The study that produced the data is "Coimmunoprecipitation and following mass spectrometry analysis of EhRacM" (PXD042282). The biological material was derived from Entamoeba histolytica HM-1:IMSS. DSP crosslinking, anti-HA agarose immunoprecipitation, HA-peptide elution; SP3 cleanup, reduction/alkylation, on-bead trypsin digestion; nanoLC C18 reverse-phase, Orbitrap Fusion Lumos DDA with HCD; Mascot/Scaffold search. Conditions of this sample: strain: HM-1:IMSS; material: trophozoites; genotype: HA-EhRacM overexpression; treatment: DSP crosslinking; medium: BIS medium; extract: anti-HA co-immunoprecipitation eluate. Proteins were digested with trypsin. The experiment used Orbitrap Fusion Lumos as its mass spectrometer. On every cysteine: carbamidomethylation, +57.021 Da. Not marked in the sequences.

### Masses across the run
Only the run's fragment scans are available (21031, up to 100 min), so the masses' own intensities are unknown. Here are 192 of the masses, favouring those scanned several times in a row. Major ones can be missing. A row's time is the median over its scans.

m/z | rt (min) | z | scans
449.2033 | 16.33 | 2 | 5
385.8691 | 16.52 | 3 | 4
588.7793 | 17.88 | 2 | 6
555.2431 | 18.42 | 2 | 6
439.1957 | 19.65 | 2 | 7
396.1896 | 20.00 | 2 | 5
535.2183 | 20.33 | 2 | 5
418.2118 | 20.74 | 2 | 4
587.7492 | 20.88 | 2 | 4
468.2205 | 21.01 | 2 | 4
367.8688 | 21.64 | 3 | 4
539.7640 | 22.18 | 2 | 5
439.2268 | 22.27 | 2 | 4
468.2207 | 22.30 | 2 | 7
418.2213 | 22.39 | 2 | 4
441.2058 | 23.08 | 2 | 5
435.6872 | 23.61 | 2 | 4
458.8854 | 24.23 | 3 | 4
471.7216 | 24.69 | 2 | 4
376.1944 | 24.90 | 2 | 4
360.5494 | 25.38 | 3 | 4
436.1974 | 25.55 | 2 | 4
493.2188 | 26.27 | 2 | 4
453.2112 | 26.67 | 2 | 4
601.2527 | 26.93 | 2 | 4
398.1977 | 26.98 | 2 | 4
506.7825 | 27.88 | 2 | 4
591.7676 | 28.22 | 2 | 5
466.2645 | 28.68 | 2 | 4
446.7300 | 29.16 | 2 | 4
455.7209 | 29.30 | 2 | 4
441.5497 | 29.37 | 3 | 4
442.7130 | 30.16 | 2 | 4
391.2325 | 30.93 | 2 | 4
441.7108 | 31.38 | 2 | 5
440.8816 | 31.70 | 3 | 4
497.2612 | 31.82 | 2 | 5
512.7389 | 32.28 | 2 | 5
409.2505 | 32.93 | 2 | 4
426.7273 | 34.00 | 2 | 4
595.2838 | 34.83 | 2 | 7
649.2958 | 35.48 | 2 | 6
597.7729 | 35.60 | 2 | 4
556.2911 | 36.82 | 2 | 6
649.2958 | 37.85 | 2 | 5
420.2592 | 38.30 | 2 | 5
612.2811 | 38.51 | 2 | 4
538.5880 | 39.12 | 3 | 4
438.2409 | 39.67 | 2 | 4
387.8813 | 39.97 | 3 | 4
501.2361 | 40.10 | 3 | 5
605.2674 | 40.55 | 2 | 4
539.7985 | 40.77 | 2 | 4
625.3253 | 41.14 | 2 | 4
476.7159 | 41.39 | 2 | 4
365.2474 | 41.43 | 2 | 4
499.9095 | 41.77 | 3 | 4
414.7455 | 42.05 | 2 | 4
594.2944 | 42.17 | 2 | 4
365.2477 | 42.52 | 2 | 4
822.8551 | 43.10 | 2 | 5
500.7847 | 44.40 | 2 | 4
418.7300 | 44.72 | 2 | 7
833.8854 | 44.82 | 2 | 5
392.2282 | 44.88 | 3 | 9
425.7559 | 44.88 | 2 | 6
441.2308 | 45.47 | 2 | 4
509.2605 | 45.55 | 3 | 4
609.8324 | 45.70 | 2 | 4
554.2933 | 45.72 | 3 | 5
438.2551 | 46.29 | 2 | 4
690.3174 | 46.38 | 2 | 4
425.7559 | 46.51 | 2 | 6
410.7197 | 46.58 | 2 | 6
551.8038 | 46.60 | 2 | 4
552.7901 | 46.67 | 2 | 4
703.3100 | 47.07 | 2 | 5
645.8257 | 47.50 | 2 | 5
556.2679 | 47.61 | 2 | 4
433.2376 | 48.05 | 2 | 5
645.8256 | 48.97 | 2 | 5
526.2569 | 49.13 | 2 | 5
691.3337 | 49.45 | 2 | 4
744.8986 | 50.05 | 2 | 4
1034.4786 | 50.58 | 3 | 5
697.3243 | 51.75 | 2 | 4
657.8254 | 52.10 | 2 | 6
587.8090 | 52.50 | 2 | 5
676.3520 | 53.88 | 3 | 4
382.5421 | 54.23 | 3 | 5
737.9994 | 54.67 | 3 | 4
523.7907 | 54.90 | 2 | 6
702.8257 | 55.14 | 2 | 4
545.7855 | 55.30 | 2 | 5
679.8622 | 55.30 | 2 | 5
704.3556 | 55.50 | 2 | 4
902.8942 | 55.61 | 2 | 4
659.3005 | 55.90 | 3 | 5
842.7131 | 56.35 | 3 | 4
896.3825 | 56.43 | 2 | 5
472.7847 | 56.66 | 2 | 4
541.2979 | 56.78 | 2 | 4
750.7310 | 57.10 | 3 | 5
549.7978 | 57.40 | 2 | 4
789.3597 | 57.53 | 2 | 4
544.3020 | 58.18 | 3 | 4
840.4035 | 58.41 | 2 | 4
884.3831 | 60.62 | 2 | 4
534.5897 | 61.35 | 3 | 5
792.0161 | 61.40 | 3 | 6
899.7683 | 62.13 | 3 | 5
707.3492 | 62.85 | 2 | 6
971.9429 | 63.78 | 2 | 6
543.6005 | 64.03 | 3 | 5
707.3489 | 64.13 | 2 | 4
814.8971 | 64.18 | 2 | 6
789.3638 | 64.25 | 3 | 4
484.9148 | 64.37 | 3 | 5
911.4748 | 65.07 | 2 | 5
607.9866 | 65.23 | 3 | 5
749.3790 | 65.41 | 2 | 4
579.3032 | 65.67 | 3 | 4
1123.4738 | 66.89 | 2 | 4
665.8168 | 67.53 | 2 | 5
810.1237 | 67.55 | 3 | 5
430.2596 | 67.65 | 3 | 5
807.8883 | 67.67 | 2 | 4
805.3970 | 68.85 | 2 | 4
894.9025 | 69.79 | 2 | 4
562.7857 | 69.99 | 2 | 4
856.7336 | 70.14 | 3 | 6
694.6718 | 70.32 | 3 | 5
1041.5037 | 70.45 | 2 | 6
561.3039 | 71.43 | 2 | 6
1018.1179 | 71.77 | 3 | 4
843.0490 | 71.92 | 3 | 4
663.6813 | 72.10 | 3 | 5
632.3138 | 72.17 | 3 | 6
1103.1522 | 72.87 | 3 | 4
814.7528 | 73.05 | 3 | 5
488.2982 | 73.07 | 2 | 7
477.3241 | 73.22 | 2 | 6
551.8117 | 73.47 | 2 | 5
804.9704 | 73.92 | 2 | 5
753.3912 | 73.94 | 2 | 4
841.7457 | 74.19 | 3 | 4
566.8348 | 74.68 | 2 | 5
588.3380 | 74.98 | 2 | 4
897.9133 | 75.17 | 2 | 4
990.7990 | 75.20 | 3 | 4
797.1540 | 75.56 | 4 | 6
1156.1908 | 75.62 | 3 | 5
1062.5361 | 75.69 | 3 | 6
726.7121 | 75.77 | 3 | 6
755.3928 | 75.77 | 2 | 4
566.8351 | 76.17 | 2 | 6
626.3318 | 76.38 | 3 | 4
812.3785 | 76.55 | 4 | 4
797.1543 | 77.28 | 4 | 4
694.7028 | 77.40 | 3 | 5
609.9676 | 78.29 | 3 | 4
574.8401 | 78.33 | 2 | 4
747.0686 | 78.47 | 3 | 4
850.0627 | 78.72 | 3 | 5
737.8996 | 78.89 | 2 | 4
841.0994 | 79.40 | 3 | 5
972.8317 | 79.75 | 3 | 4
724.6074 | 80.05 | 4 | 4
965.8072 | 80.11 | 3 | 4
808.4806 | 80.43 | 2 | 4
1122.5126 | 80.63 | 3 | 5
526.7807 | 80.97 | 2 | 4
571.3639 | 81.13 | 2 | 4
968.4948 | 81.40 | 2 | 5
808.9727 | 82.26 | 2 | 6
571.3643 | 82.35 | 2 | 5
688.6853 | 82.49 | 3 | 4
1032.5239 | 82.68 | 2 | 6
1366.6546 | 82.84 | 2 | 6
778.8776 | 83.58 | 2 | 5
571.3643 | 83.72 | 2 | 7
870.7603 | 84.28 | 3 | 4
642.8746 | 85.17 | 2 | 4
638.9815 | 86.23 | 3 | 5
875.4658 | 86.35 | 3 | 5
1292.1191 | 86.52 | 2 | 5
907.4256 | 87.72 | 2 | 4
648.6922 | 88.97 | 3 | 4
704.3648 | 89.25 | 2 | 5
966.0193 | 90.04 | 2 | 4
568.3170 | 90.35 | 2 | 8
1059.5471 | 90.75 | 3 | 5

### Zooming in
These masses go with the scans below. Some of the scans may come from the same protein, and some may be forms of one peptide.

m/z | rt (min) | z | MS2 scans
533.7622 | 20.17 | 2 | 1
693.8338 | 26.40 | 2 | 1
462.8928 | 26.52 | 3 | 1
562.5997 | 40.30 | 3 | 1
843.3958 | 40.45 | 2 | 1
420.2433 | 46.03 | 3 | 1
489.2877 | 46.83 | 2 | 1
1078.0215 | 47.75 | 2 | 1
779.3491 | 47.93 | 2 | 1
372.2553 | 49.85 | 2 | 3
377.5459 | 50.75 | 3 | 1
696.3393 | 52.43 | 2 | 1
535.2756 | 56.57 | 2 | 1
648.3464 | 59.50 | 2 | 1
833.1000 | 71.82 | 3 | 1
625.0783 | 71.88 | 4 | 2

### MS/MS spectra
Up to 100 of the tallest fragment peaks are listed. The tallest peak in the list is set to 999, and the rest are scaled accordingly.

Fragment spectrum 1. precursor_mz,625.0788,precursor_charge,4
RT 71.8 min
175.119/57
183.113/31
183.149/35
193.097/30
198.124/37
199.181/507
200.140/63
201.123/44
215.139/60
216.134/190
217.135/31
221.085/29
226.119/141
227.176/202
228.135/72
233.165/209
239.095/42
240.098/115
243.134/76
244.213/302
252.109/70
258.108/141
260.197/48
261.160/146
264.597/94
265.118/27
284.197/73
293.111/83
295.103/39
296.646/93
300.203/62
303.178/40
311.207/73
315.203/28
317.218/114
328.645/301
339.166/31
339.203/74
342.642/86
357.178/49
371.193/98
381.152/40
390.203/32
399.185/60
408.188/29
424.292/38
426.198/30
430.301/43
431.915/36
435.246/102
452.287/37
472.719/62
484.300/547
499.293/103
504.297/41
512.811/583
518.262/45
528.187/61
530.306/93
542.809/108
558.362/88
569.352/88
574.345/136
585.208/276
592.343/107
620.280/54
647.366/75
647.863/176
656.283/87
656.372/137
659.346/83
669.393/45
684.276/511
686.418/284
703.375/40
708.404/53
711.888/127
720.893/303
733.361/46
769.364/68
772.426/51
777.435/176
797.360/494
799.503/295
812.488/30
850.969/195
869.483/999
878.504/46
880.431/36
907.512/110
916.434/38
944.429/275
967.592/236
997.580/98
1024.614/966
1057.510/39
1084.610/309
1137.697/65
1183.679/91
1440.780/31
Possible sequences:
1. HNEM(+15.99)GVIFIEQVSKPLENLQR	99%
Protein: F-BAR domain-containing protein (EHI_065490, B1N368)
Peak annotations: 175.119 (y1); 198.124 (int. SK-18); 200.140 (int. QV-28); 215.139 (int. IE-28); 216.134 (int. SK); 217.135 (int. SK 13C); 228.135 (int. QV); 233.165 (int. IF-28); 240.098 (int. EQ-18); 243.134 (int. IE); 252.109 (b2); 258.108 (int. EQ); 261.160 (int. IF); 264.597 (b4^2); 293.111 (b5^2); 303.178 (y2); 315.203 (int. VSK); 339.166 (int. EQV-18); 342.642 (b6^2); 357.178 (int. EQV); 371.193 (int. IEQ); 381.152 (b3); 390.203 (int. FIE); 399.185 (b7^2); 435.246 (y7^2); 472.719 (b8^2); 499.293 (y8^2); 518.262 (int. FIEQ); 528.187 (b4); 530.306 (y4); 542.809 (y9^2); 585.208 (b5); 592.343 (y10^2); 620.280 (b6-64); 647.366 (y11-18^2); 647.863 (y11-17^2); 656.283 (a6); 656.372 (y11^2); 659.346 (y5); 684.276 (b6); 711.888 (y12-18^2); 720.893 (y12^2); 733.361 (b7-64); 769.364 (a7); 772.426 (y6); 777.435 (y13^2); 797.360 (b7); 850.969 (y14^2); 869.483 (y7); 880.431 (b8-64); 907.512 (y15^2); 916.434 (a8); 944.429 (b8); 997.580 (y8); 1057.510 (b9); 1084.610 (y9); 1183.679 (y10); 1440.780 (y12)
Further peaks fit a co-eluting peptide: LLGPALQQLGLK (2+, m/z 625.90): 227.176 (b2); 260.197 (y2); 284.197 (b3); 317.218 (y3); 430.301 (y4); 452.287 (b5); 558.362 (y5); 686.418 (y6); 799.503 (y7); 967.592 (y9); 1024.614 (y10); 1137.697 (y11)

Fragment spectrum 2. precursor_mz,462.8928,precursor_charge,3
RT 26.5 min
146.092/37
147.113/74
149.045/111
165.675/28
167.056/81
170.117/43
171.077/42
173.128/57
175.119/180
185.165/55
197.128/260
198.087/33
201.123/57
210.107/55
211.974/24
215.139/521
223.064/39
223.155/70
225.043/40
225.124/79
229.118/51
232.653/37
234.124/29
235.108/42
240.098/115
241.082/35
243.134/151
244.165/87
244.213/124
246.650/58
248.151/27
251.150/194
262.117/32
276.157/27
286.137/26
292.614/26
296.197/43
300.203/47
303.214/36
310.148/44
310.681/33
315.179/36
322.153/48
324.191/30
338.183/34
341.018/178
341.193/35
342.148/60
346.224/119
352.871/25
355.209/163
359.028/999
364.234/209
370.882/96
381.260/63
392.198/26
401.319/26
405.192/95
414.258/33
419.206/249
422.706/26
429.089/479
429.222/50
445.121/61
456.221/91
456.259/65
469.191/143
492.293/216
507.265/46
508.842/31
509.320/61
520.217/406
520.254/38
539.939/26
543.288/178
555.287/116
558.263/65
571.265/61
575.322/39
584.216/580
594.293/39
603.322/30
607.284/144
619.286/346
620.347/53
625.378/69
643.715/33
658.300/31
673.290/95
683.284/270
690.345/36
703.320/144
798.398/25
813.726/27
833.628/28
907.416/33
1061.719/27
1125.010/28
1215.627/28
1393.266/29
Possible sequences:
1. HLIQQCSTPM(+15.99)R	99%
Protein: F-BAR domain-containing protein (EHI_065490, B1N368)
Peak annotations: 175.119 (y1); 210.107 (y3^2); 223.155 (a2); 246.650 (b4^2); 251.150 (b2); 310.681 (b5^2); 322.153 (y2); 346.224 (b3-18); 355.209 (y3-64); 364.234 (b3); 419.206 (y3); 456.259 (y4-64); 492.293 (b4); 520.254 (y4); 543.288 (y5-64); 603.322 (b5-17); 607.284 (y5); 620.347 (b5); 703.320 (y6-64)

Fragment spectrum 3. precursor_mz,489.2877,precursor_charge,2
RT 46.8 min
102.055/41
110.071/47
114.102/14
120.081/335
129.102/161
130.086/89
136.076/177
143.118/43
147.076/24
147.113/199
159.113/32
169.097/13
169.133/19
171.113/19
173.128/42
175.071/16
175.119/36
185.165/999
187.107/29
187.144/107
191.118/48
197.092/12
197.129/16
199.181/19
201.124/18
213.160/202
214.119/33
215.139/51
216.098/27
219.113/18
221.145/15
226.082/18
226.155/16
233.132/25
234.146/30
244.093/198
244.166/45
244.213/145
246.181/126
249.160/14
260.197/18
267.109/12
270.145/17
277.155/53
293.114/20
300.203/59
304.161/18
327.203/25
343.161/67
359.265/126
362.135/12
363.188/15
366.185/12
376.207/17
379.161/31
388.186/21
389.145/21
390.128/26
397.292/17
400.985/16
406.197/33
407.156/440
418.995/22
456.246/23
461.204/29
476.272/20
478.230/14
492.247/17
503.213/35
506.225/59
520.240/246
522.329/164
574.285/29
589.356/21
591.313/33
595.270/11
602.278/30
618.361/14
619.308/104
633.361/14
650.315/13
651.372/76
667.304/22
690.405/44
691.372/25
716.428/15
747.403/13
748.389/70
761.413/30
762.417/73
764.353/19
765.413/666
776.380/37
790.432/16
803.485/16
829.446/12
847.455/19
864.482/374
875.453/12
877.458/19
Possible sequences:
1. IVNEYLVK	99%
Protein: F-BAR domain-containing protein (EHI_065490, B1N368)
Peak annotations: 102.055 (immonium E); 129.102 (y1-18); 130.086 (y1-17); 136.076 (immonium Y); 147.113 (y1); 185.165 (a2); 213.160 (b2); 214.119 (int. VN); 216.098 (int. NE-28); 226.082 (int. NE-18); 244.093 (int. NE); 246.181 (y2); 249.160 (int. YL-28); 277.155 (int. YL); 293.114 (int. EY); 327.203 (b3); 343.161 (int. VNE); 359.265 (y3); 388.186 (int. EYL-18); 389.145 (int. NEY-18); 406.197 (int. EYL); 407.156 (int. NEY); 456.246 (b4); 506.225 (int. VNEY); 520.240 (int. NEYL); 522.329 (y4); 591.313 (a5); 602.278 (b5-17); 619.308 (b5); 633.361 (y5-18); 651.372 (y5); 747.403 (y6-18); 748.389 (y6-17); 765.413 (y6); 847.455 (y7-17); 864.482 (y7)

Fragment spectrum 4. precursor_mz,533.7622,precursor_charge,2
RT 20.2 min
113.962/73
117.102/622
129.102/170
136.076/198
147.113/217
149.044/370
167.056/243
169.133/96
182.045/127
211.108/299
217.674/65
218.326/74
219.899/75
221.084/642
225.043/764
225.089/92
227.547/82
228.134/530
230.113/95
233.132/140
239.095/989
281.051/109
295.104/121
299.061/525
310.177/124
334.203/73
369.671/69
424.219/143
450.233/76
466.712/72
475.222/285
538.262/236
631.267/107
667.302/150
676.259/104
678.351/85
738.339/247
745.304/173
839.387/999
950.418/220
Possible sequences:
1. VQTAENNYK	99%
Protein: F-BAR domain-containing protein (EHI_065490, B1N368)
Peak annotations: 129.102 (y1-18); 136.076 (immonium Y); 147.113 (y1); 211.108 (b2-17); 228.134 (b2); 310.177 (y2); 369.671 (y6^2); 424.219 (y3); 475.222 (y8-18^2); 538.262 (y4); 667.302 (y5); 738.339 (y6); 839.387 (y7); 950.418 (y8-17)

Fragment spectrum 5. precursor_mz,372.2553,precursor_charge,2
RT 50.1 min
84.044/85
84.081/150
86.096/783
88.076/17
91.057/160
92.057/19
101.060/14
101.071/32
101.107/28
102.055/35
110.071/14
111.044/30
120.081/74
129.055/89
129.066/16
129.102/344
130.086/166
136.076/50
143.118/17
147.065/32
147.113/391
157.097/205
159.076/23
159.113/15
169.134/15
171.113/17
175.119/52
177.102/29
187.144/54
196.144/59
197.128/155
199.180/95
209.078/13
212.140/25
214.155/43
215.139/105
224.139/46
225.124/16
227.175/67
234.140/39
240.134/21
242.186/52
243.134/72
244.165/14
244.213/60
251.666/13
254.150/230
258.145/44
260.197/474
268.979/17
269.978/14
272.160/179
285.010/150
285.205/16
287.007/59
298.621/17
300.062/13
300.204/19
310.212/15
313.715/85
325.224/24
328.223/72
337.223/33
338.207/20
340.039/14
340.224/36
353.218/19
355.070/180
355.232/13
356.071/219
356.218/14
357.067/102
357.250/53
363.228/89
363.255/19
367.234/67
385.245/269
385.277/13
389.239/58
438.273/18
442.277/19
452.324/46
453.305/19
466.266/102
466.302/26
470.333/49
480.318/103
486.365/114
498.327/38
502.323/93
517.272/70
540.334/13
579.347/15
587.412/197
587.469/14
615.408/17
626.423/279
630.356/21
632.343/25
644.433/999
Possible sequences:
1. VGTLLLK	70%
Protein: F-BAR domain-containing protein (EHI_065490, B1N368), if the peptide is right
Peak annotations: 84.081 (immonium K-17); 86.096 (immonium L/I); 101.107 (immonium K); 129.102 (a2); 130.086 (y1-17); 147.113 (y1); 157.097 (b2); 159.076 (int. GT); 187.144 (int. TL-28); 197.128 (int. TL-18); 199.180 (int. LL-28); 215.139 (int. TL); 227.175 (int. LL); 240.134 (b3-18); 242.186 (y2-18); 254.150 (int. GTL-18); 258.145 (b3); 260.197 (y2); 272.160 (int. GTL); 285.205 (y5-18^2); 310.212 (int. TLL-18); 313.715 (y6-18^2); 328.223 (int. TLL); 353.218 (b4-18); 385.245 (int. GTLL); 466.302 (b5-18); 486.365 (y4); 587.412 (y5); 626.423 (y6-18); 644.433 (y6)

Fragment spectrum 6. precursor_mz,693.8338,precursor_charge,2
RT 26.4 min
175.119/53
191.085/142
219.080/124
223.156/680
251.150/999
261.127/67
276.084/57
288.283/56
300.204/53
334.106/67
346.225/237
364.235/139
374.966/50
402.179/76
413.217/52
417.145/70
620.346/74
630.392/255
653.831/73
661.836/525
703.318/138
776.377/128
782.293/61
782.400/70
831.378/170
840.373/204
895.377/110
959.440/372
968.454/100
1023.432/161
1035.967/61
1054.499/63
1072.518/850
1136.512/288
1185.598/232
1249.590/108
The same neutral mass as scan 2, in a different charge state and at about the same time. Recurring here: scan 2's b2, b3, b5 and y1.
Possible sequences:
1. HLIQQCSTPM(+15.99)R	99%
Protein: F-BAR domain-containing protein (EHI_065490, B1N368)
Peak annotations: 175.119 (y1); 223.156 (a2); 251.150 (b2); 346.225 (b3-18); 364.235 (b3); 402.179 (y3-17); 620.346 (b5); 661.836 (p-64^2); 703.318 (y6-64); 831.378 (y7-64); 895.377 (y7); 959.440 (y8-64); 968.454 (b8); 1023.432 (y8); 1072.518 (y9-64); 1136.512 (y9); 1185.598 (y10-64); 1249.590 (y10)

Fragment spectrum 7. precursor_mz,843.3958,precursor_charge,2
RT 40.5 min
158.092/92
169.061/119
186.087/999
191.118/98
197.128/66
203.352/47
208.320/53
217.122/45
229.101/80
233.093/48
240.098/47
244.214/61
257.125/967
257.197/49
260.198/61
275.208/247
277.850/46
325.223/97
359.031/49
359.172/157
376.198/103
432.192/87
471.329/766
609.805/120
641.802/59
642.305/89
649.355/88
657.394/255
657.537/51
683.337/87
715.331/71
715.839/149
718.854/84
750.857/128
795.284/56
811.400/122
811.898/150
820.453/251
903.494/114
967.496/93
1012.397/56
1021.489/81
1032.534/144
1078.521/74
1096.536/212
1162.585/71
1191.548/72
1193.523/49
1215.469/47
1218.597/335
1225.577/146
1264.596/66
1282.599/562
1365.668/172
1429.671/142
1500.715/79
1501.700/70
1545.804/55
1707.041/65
Possible sequences:
1. ANAFGEEM(+15.99)YGEPVKK	99%
Protein: F-BAR domain-containing protein (EHI_065490, B1N368)
Peak annotations: 158.092 (a2); 169.061 (b2-17); 186.087 (b2); 197.128 (int. PV); 240.098 (b3-17); 257.125 (b3); 257.197 (y2-18); 275.208 (y2); 325.223 (int. PVK); 471.329 (y4); 609.805 (y11-64^2); 641.802 (y11^2); 642.305 (y11^2 13C); 657.394 (y6); 683.337 (y12-64^2); 715.331 (y12^2); 718.854 (y13-64^2); 750.857 (y13^2); 811.400 (p-64^2); 811.898 (p-64^2 13C); 820.453 (y7); 903.494 (y8-64); 967.496 (y8); 1032.534 (y9-64); 1078.521 (y9-18); 1096.536 (y9); 1215.469 (b11); 1218.597 (y11-64); 1225.577 (y10); 1264.596 (y11-18); 1282.599 (y11); 1365.668 (y12-64); 1429.671 (y12); 1500.715 (y13)

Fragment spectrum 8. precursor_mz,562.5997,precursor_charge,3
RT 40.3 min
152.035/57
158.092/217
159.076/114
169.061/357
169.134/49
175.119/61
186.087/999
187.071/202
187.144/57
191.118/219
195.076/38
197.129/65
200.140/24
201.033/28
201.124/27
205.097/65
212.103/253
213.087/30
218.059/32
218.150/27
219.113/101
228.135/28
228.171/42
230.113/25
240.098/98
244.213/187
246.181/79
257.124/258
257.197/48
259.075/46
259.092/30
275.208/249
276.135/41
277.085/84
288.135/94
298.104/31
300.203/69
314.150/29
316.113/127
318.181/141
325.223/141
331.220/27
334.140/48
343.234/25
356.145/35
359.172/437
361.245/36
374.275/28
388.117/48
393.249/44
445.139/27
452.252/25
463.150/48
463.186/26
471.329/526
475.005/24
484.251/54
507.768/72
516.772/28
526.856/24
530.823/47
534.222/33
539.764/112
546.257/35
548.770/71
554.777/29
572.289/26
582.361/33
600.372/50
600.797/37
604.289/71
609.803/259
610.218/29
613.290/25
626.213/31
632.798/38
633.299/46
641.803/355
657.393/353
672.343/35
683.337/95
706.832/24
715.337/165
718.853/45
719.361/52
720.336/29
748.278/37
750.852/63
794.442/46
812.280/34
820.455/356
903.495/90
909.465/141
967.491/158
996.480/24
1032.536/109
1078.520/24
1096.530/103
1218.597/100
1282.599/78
Same neutral mass as scan 7, in a different charge state and at about the same time. Shared peaks include that scan's y6, y7, y8, y9, y11, y11^2, y12^2 and y13^2.
Possible sequences:
1. ANAFGEEM(+15.99)YGEPVKK	99%
Protein: F-BAR domain-containing protein (EHI_065490, B1N368)
Peak annotations: 158.092 (a2); 159.076 (int. GE-28); 169.061 (b2-17); 169.134 (int. PV-28); 186.087 (b2); 187.071 (int. GE); 191.118 (int. AF-28); 197.129 (int. PV); 205.097 (int. FG); 219.113 (int. AF); 228.171 (int. VK); 240.098 (b3-17); 257.124 (b3); 257.197 (y2-18); 259.075 (int. EM(+15.99)-18); 259.092 (int. EE); 275.208 (y2); 276.135 (int. AFG); 277.085 (int. EM(+15.99)); 298.104 (int. GEE-18); 316.113 (int. GEE); 325.223 (int. PVK); 334.140 (int. FGE); 374.275 (y3); 452.252 (y8-64^2); 463.150 (int. GEEM(+15.99)); 463.186 (int. FGEE); 471.329 (y4); 484.251 (y8^2); 516.772 (y9-64^2); 539.764 (y9-18^2); 548.770 (y9^2); 582.361 (y5-18); 600.372 (y5); 604.289 (y10-18^2); 609.803 (y11-64^2); 613.290 (y10^2); 632.798 (y11-18^2); 633.299 (y11-18^2 13C); 641.803 (y11^2); 657.393 (y6); 683.337 (y12-64^2); 715.337 (y12^2); 718.853 (y13-64^2); 719.361 (y13-64^2 13C); 750.852 (y13^2); 820.455 (y7); 903.495 (y8-64); 967.491 (y8); 1032.536 (y9-64); 1078.520 (y9-18); 1096.530 (y9); 1218.597 (y11-64); 1282.599 (y11)

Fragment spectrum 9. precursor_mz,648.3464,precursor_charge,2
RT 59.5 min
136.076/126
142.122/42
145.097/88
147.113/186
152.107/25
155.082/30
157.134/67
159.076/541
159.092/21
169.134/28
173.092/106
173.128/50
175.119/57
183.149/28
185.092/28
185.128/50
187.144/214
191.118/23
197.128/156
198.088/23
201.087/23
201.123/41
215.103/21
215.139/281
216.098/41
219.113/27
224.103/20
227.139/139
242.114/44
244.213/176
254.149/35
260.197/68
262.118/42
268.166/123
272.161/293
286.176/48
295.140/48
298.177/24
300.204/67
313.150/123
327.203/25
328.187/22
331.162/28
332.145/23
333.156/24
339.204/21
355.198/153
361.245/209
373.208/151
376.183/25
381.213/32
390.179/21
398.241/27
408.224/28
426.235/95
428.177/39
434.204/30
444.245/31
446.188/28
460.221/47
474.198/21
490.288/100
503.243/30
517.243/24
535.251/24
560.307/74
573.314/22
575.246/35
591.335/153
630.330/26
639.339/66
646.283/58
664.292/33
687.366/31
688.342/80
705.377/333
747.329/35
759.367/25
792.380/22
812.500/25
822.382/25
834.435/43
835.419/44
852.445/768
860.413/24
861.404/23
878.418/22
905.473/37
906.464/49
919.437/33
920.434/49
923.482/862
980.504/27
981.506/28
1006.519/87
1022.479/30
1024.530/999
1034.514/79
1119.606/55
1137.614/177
Possible sequences:
1. SALTAFNTETLK	99%
Protein: F-BAR domain-containing protein (EHI_065490, B1N368)
Peak annotations: 145.097 (int. TA-28); 147.113 (y1); 155.082 (int. TA-18); 157.134 (int. AL-28); 159.076 (b2); 173.092 (int. TA); 185.128 (int. AL); 187.144 (int. LT-28); 191.118 (int. AF-28); 197.128 (int. LT-18); 198.088 (int. NT-18); 215.139 (int. LT); 216.098 (int. NT); 219.113 (int. AF); 254.149 (b3-18); 260.197 (y2); 262.118 (int. FN); 268.166 (int. ALT-18); 272.161 (b3); 286.176 (int. ALT); 332.145 (int. TET); 333.156 (int. AFN); 355.198 (b4-18); 361.245 (y3); 373.208 (b4); 426.235 (b5-18); 434.204 (int. TAFN); 444.245 (b5); 446.188 (int. NTET); 490.288 (y4); 560.307 (y10-18^2); 591.335 (y5); 639.339 (p-18^2); 687.366 (y6-18); 705.377 (y6); 834.435 (y7-18); 835.419 (y7-17); 852.445 (y7); 905.473 (y8-18); 906.464 (y8-17); 923.482 (y8); 1006.519 (y9-18); 1024.530 (y9); 1119.606 (y10-18); 1137.614 (y10)

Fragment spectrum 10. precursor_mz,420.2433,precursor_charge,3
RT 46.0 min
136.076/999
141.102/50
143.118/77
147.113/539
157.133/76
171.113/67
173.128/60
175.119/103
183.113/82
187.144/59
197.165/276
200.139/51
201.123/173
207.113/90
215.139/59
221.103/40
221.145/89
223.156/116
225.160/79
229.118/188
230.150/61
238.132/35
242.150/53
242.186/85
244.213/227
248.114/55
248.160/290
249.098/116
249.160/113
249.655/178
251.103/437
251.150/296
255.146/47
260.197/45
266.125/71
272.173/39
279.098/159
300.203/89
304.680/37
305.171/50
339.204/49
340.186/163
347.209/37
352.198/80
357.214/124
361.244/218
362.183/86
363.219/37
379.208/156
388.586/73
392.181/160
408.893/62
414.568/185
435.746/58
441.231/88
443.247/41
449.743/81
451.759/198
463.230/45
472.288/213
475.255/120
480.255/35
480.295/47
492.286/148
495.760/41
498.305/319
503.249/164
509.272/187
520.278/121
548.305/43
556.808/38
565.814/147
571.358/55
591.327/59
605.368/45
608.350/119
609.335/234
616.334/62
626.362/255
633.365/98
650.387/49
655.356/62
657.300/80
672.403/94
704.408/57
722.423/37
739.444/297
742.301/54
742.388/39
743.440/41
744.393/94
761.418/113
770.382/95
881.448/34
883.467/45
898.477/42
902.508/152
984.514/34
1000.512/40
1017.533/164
Possible sequences:
1. KLDYLQHLTK	99%
Protein: F-BAR domain-containing protein (EHI_065490, B1N368)
Peak annotations: 136.076 (immonium Y); 147.113 (y1); 187.144 (int. LT-28); 201.123 (int. LD-28); 215.139 (int. LT); 223.156 (int. HL-28); 225.160 (b2-17); 229.118 (int. LD); 230.150 (y2-18); 238.132 (int. QH-28); 242.150 (int. LQ); 242.186 (b2); 248.160 (y2); 249.655 (y4^2); 251.103 (int. DY-28); 251.150 (int. HL); 266.125 (int. QH); 279.098 (int. DY); 304.680 (y5-18^2); 305.171 (y5-17^2); 339.204 (b3-18); 340.186 (b3-17); 352.198 (int. HLT); 357.214 (b3); 361.244 (y3); 379.208 (int. LQH); 392.181 (int. LDY); 414.568 (p-17^3); 441.231 (b7-17^2); 443.247 (y7-17^2); 449.743 (b7^2); 451.759 (y7^2); 480.255 (int. QHLT); 480.295 (y4-18); 498.305 (y4); 503.249 (b4-17); 509.272 (y8^2); 520.278 (b4); 556.808 (b9^2); 565.814 (y9^2); 605.368 (a5); 608.350 (y5-18); 609.335 (y5-17); 616.334 (b5-17); 626.362 (y5); 633.365 (b5); 722.423 (y6-17); 739.444 (y6); 744.393 (b6-17); 761.418 (b6); 881.448 (b7-17); 898.477 (b7); 902.508 (y7); 1000.512 (y8-17); 1017.533 (y8)

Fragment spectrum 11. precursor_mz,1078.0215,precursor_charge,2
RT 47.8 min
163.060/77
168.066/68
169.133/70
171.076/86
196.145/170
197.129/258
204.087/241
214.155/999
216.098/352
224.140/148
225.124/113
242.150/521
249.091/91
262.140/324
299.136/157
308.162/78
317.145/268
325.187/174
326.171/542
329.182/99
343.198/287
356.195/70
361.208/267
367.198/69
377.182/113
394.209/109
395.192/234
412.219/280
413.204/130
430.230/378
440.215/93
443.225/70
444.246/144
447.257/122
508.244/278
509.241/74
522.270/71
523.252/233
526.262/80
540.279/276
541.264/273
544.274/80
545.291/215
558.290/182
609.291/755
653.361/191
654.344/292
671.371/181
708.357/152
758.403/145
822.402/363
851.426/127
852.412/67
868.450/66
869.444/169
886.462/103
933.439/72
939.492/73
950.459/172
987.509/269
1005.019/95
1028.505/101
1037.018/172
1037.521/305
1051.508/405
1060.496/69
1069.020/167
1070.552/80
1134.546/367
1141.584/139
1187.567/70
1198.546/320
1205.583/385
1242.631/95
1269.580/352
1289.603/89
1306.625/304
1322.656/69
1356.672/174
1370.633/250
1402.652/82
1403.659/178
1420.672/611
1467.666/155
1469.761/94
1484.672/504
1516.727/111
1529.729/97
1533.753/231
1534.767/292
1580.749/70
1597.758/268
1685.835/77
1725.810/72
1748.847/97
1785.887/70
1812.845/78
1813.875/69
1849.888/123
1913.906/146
Possible sequences:
1. QITSQLNTAM(+15.99)TQNVTM(+15.99)VDK	99%
Protein: F-BAR domain-containing protein (EHI_065490, B1N368)
Peak annotations: 214.155 (a2); 216.098 (int. SQ); 224.140 (b2-18); 225.124 (b2-17); 242.150 (b2); 249.091 (int. M(+15.99)T); 262.140 (y2); 299.136 (int. TSQ-18); 317.145 (int. TSQ); 325.187 (b3-18); 326.171 (b3-17); 329.182 (int. SQL); 343.198 (b3); 356.195 (int. QLN); 361.208 (y3); 412.219 (b4-18); 413.204 (b4-17); 430.230 (b4); 443.225 (int. SQLN); 444.246 (y4-64); 508.244 (y4); 526.262 (y9^2); 540.279 (b5-18); 541.264 (b5-17); 545.291 (y5-64); 558.290 (b5); 609.291 (y5); 653.361 (b6-18); 654.344 (b6-17); 671.371 (b6); 708.357 (y6); 758.403 (y7-64); 822.402 (y7); 868.450 (b8-18); 869.444 (b8-17); 886.462 (b8); 933.439 (y8-17); 939.492 (b9-18); 950.459 (y8); 987.509 (y9-64); 1051.508 (y9); 1069.020 (p-18^2); 1134.546 (y10-64); 1141.584 (b11-64); 1187.567 (b11-18); 1198.546 (y10); 1205.583 (b11); 1269.580 (y11); 1306.625 (y12-64); 1370.633 (y12); 1420.672 (y13-64); 1484.672 (y13); 1529.729 (b14-17); 1533.753 (y14-64); 1534.767 (y14-64 13C); 1597.758 (y14); 1725.810 (y15); 1748.847 (y16-64); 1812.845 (y16); 1849.888 (y17-64); 1913.906 (y17)

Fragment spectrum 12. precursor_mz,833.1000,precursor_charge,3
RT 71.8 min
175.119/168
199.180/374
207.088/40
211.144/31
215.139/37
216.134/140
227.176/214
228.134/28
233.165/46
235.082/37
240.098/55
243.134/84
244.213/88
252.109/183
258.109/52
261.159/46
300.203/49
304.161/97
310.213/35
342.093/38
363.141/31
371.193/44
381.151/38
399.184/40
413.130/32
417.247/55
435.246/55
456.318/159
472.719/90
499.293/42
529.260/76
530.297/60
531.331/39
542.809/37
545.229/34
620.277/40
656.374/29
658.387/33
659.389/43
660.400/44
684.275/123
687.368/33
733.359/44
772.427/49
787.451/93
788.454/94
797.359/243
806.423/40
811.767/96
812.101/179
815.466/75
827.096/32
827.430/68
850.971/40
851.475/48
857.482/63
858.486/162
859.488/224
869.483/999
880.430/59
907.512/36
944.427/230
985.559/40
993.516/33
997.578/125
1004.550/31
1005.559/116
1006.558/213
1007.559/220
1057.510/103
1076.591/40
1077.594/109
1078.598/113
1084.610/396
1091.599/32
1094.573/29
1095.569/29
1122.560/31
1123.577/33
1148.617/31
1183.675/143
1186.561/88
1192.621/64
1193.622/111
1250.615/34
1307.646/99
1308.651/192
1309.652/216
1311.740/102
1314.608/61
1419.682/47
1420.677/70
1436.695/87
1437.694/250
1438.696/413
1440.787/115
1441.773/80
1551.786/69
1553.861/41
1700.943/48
The same neutral mass as scan 1, at another charge and at about the same time. Shared peaks include scan 1's y8^2, y9, y9^2, y10, y11^2, y12, y14^2 and y15^2.
Possible sequences:
1. HNEM(+15.99)GVIFIEQVSKPLENLQR	99%
Protein: F-BAR domain-containing protein (EHI_065490, B1N368)
Peak annotations: 175.119 (y1); 211.144 (int. PL); 215.139 (int. IE-28); 216.134 (int. SK); 228.134 (int. QV); 233.165 (int. IF-28); 235.082 (b2-17); 240.098 (int. EQ-18); 243.134 (int. IE); 252.109 (b2); 258.109 (int. EQ); 261.159 (int. IF); 363.141 (b3-18); 371.193 (int. IEQ); 381.151 (b3); 399.184 (b7^2); 417.247 (int. GVIF); 435.246 (y7^2); 472.719 (b8^2); 499.293 (y8^2); 529.260 (b9^2); 542.809 (y9^2); 620.277 (b6-64); 656.374 (y11^2); 684.275 (b6); 733.359 (b7-64); 772.427 (y6); 797.359 (b7); 811.767 (p-64^3); 812.101 (p-64^3 13C); 827.096 (p-18^3); 827.430 (p-17^3); 850.971 (y14^2); 851.475 (y7-18); 869.483 (y7); 880.430 (b8-64); 907.512 (y15^2); 944.427 (b8); 985.559 (y17^2); 993.516 (b9-64); 997.578 (y8); 1057.510 (b9); 1084.610 (y9); 1122.560 (b10-64); 1183.675 (y10); 1186.561 (b10); 1250.615 (b11-64); 1311.740 (y11); 1314.608 (b11); 1440.787 (y12); 1553.861 (y13); 1700.943 (y14)

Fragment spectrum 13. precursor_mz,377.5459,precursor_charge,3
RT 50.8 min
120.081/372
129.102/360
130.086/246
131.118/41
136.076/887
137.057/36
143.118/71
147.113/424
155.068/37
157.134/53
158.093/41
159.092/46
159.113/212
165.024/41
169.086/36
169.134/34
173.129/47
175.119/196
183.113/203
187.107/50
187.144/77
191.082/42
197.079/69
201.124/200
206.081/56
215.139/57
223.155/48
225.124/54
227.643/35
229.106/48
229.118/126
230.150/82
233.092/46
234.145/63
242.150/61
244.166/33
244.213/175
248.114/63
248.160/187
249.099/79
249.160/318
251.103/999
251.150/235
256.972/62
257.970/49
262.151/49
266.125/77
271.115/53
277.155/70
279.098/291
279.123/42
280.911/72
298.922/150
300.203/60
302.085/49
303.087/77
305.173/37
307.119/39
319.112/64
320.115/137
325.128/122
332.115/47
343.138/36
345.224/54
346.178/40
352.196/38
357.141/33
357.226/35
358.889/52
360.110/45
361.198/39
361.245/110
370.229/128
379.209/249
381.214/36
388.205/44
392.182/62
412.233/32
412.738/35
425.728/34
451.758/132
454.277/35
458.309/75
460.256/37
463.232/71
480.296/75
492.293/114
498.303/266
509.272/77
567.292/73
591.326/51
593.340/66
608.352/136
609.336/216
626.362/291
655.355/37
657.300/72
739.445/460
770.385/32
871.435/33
Compared with scan 10, this peptide measures about 128.09 Da lighter. The peaks in common include that scan's y1, y2, y3, y4, y5, y6, y7^2 and y8^2. Shifted by that mass: that scan's b3 to 229.118 (b2 here), b4 to 392.182 (b3 here), b7 to 770.385 (b6 here).
Possible sequences:
1. LDYLQHLTK	99%
Protein: F-BAR domain-containing protein (EHI_065490, B1N368)
Peak annotations: 129.102 (y1-18); 130.086 (y1-17); 136.076 (immonium Y); 147.113 (y1); 201.124 (a2); 229.118 (b2); 230.150 (y2-18); 248.160 (y2); 305.173 (y5-17^2); 352.196 (int. HLT); 361.245 (y3); 370.229 (y6^2); 379.209 (int. LQH); 392.182 (b3); 451.758 (y7^2); 480.296 (y4-18); 492.293 (int. LQHL); 498.303 (y4); 509.272 (y8^2); 608.352 (y5-18); 609.336 (y5-17); 626.362 (y5); 739.445 (y6); 770.385 (b6)

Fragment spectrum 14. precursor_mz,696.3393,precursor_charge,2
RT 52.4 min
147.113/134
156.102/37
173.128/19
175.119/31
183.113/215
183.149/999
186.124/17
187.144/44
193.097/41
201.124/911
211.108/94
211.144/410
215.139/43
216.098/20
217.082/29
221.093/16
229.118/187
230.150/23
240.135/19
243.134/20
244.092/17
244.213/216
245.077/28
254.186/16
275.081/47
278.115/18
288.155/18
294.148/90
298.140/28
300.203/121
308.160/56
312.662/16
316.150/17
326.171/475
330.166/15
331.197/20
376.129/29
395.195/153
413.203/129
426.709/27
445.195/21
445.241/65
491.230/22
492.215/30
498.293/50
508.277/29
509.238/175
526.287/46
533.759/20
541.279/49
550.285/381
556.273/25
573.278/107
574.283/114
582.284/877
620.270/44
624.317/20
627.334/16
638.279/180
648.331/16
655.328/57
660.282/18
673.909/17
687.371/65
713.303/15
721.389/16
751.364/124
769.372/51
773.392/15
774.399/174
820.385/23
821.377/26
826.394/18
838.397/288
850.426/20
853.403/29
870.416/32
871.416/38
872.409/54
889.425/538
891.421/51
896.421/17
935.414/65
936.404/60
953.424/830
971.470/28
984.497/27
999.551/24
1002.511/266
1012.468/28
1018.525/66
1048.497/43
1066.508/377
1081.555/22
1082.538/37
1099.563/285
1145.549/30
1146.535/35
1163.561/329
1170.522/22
Possible sequences:
1. EVPLDSLENTM(+15.99)K	99%
Protein: F-BAR domain-containing protein (EHI_065490, B1N368)
Peak annotations: 147.113 (y1); 183.149 (int. PL-28); 201.124 (a2); 211.108 (b2-18); 211.144 (int. PL); 215.139 (int. LE-28); 216.098 (int. NT); 229.118 (b2); 230.150 (y2-64); 243.134 (int. LE); 244.092 (int. EN); 294.148 (y2); 298.140 (int. LDS-18); 308.160 (b3-18); 316.150 (int. LDS); 326.171 (b3); 330.166 (int. SLE); 331.197 (y3-64); 395.195 (y3); 413.203 (int. PLDS); 445.195 (int. DSLE); 445.241 (y4-64); 491.230 (y4-18); 492.215 (y4-17); 509.238 (y4); 526.287 (int. PLDSL); 533.759 (y9^2); 550.285 (y10-64^2); 573.278 (y10-18^2); 574.283 (y5-64); 582.284 (y10^2); 620.270 (y5-18); 638.279 (y5); 655.328 (int. PLDSLE); 687.371 (y6-64); 751.364 (y6); 774.399 (y7-64); 820.385 (y7-18); 821.377 (y7-17); 838.397 (y7); 889.425 (y8-64); 935.414 (y8-18); 936.404 (y8-17); 953.424 (y8); 1002.511 (y9-64); 1048.497 (y9-18); 1066.508 (y9); 1099.563 (y10-64); 1145.549 (y10-18); 1146.535 (y10-17); 1163.561 (y10)
Further peaks fit a co-eluting peptide: CNTPAEGVEAFAK (2+, m/z 697.33): 275.081 (b2); 376.129 (b3); 721.389 (y7); 850.426 (y8); 1018.525 (y10)

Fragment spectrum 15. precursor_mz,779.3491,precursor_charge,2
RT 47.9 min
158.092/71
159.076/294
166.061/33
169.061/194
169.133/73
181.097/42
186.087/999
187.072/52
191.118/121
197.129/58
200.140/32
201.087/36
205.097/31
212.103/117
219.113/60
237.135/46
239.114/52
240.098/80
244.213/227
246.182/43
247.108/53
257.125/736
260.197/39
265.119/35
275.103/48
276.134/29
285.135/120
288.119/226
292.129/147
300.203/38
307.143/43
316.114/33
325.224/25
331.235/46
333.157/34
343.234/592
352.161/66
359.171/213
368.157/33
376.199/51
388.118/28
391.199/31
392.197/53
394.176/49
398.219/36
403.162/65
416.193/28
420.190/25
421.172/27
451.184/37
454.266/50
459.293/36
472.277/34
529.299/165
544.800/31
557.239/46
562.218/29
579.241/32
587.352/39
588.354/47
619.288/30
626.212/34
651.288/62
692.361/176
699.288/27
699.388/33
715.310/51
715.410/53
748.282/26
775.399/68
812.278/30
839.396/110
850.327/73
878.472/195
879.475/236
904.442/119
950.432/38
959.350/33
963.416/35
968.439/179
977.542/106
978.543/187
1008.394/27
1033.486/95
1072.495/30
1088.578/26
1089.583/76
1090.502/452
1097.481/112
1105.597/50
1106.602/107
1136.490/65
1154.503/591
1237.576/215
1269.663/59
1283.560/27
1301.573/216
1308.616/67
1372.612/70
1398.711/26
Against scan 7, the neutral mass is about 128.09 Da lighter. Shared peaks include that scan's b2 and b3. Moved by the same mass: scan 7's y4 to 343.234 (y3 here), y6 to 529.299 (y5 here), y7 to 692.361 (y6 here), y8 to 839.396 (y7 here), y9 to 968.439 (y8 here).
Possible sequences:
1. ANAFGEEM(+15.99)YGEPVK	99%
Protein: F-BAR domain-containing protein (EHI_065490, B1N368)
Peak annotations: 158.092 (a2); 169.061 (b2-17); 169.133 (int. PV-28); 186.087 (b2); 187.072 (int. GE); 191.118 (int. AF-28); 197.129 (int. PV); 205.097 (int. FG); 219.113 (int. AF); 239.114 (b3-18); 240.098 (b3-17); 246.182 (y2); 257.125 (b3); 276.134 (int. AFG); 316.114 (int. GEE); 325.224 (y3-18); 333.157 (int. NAF); 343.234 (y3); 454.266 (y4-18); 472.277 (y4); 529.299 (y5); 619.288 (y11-64^2); 651.288 (y11^2); 692.361 (y6); 775.399 (y7-64); 839.396 (y7); 904.442 (y8-64); 950.432 (y8-18); 968.439 (y8); 1033.486 (y9-64); 1090.502 (y10-64); 1097.481 (y9); 1136.490 (y10-18); 1154.503 (y10); 1237.576 (y11-64); 1283.560 (y11-18); 1301.573 (y11); 1308.616 (y12-64); 1372.612 (y12)
Further peaks fit a co-eluting peptide: SAEYQVYQQQALK (2+, m/z 778.39): 159.076 (b2); 260.197 (y2); 288.119 (b3); 331.235 (y3); 451.184 (b4); 459.293 (y4); 579.241 (b5); 587.352 (y5); 715.410 (y6); 878.472 (y7); 977.542 (y8); 1105.597 (y9)

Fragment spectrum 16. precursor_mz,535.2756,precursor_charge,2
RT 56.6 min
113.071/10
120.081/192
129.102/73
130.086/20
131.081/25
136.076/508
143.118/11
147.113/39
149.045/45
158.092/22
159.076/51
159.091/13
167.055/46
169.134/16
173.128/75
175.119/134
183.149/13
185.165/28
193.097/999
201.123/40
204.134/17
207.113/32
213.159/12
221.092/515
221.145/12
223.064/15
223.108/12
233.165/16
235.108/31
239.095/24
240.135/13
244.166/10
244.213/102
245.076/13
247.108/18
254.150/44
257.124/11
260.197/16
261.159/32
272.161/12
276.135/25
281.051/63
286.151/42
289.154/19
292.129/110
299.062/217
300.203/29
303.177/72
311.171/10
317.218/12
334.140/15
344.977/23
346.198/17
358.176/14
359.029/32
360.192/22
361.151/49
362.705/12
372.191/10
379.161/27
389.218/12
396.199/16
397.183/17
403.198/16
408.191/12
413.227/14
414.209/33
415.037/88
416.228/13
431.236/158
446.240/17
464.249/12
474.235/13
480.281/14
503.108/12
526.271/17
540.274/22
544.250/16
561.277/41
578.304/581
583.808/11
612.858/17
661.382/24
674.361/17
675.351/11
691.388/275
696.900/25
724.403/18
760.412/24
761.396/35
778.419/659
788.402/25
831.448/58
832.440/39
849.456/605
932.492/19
Possible sequences:
1. GYASLFQQR	99%
Protein: F-BAR domain-containing protein (EHI_065490, B1N368)
Peak annotations: 120.081 (immonium F); 131.081 (int. AS-28); 136.076 (immonium Y); 158.092 (y1-17); 159.076 (int. AS); 173.128 (int. SL-28); 175.119 (y1); 193.097 (a2); 201.123 (int. SL); 207.113 (int. YA-28); 221.092 (b2); 233.165 (int. LF-28); 235.108 (int. YA); 254.150 (int. ASL-18); 257.124 (int. QQ); 261.159 (int. LF); 272.161 (int. ASL); 276.135 (int. FQ); 286.151 (y2-17); 292.129 (b3); 303.177 (y2); 346.198 (y5^2); 361.151 (b4-18); 379.161 (b4); 389.218 (int. LFQ); 413.227 (y3-18); 414.209 (y3-17); 416.228 (y7-18^2); 431.236 (y3); 474.235 (b5-18); 526.271 (p-18^2); 561.277 (y4-17); 578.304 (y4); 674.361 (y5-17); 691.388 (y5); 760.412 (y6-18); 761.396 (y6-17); 778.419 (y6); 831.448 (y7-18); 849.456 (y7)

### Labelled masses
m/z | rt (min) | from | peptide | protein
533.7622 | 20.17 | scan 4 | VQTAENNYK | F-BAR domain-containing protein (B1N368)
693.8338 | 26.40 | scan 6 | HLIQQCSTPM(+15.99)R | F-BAR domain-containing protein (B1N368)
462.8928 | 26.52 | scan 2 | HLIQQCSTPM(+15.99)R | F-BAR domain-containing protein (B1N368)
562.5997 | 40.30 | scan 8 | ANAFGEEM(+15.99)YGEPVKK | F-BAR domain-containing protein (B1N368)
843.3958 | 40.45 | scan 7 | ANAFGEEM(+15.99)YGEPVKK | F-BAR domain-containing protein (B1N368)
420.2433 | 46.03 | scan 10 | KLDYLQHLTK | F-BAR domain-containing protein (B1N368)
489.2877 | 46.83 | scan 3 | IVNEYLVK | F-BAR domain-containing protein (B1N368)
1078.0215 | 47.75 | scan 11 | QITSQLNTAM(+15.99)TQNVTM(+15.99)VDK | F-BAR domain-containing protein (B1N368)
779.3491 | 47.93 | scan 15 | ANAFGEEM(+15.99)YGEPVK | F-BAR domain-containing protein (B1N368)
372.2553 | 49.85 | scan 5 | VGTLLLK (uncertain) | F-BAR domain-containing protein (B1N368), if the peptide is right
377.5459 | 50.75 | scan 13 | LDYLQHLTK | F-BAR domain-containing protein (B1N368)
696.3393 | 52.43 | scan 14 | EVPLDSLENTM(+15.99)K | F-BAR domain-containing protein (B1N368)
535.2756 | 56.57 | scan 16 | GYASLFQQR | F-BAR domain-containing protein (B1N368)
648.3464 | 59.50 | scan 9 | SALTAFNTETLK | F-BAR domain-containing protein (B1N368)
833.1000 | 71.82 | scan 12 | HNEM(+15.99)GVIFIEQVSKPLENLQR | F-BAR domain-containing protein (B1N368)
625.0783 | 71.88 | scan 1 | HNEM(+15.99)GVIFIEQVSKPLENLQR | F-BAR domain-containing protein (B1N368)

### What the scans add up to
- Scans 1, 2, 3, 4, 6, 7, 8, 9, 10, 11, 12, 13, 14, 15 and 16: 12 peptides of F-BAR domain-containing protein (EHI_065490, B1N368). These scans cover residues 19-37, 47-57, 66-89, 94-114, 123-130, 157-175, 187-195 and 201-215 of its 378 residues. Scan 5 may belong here too.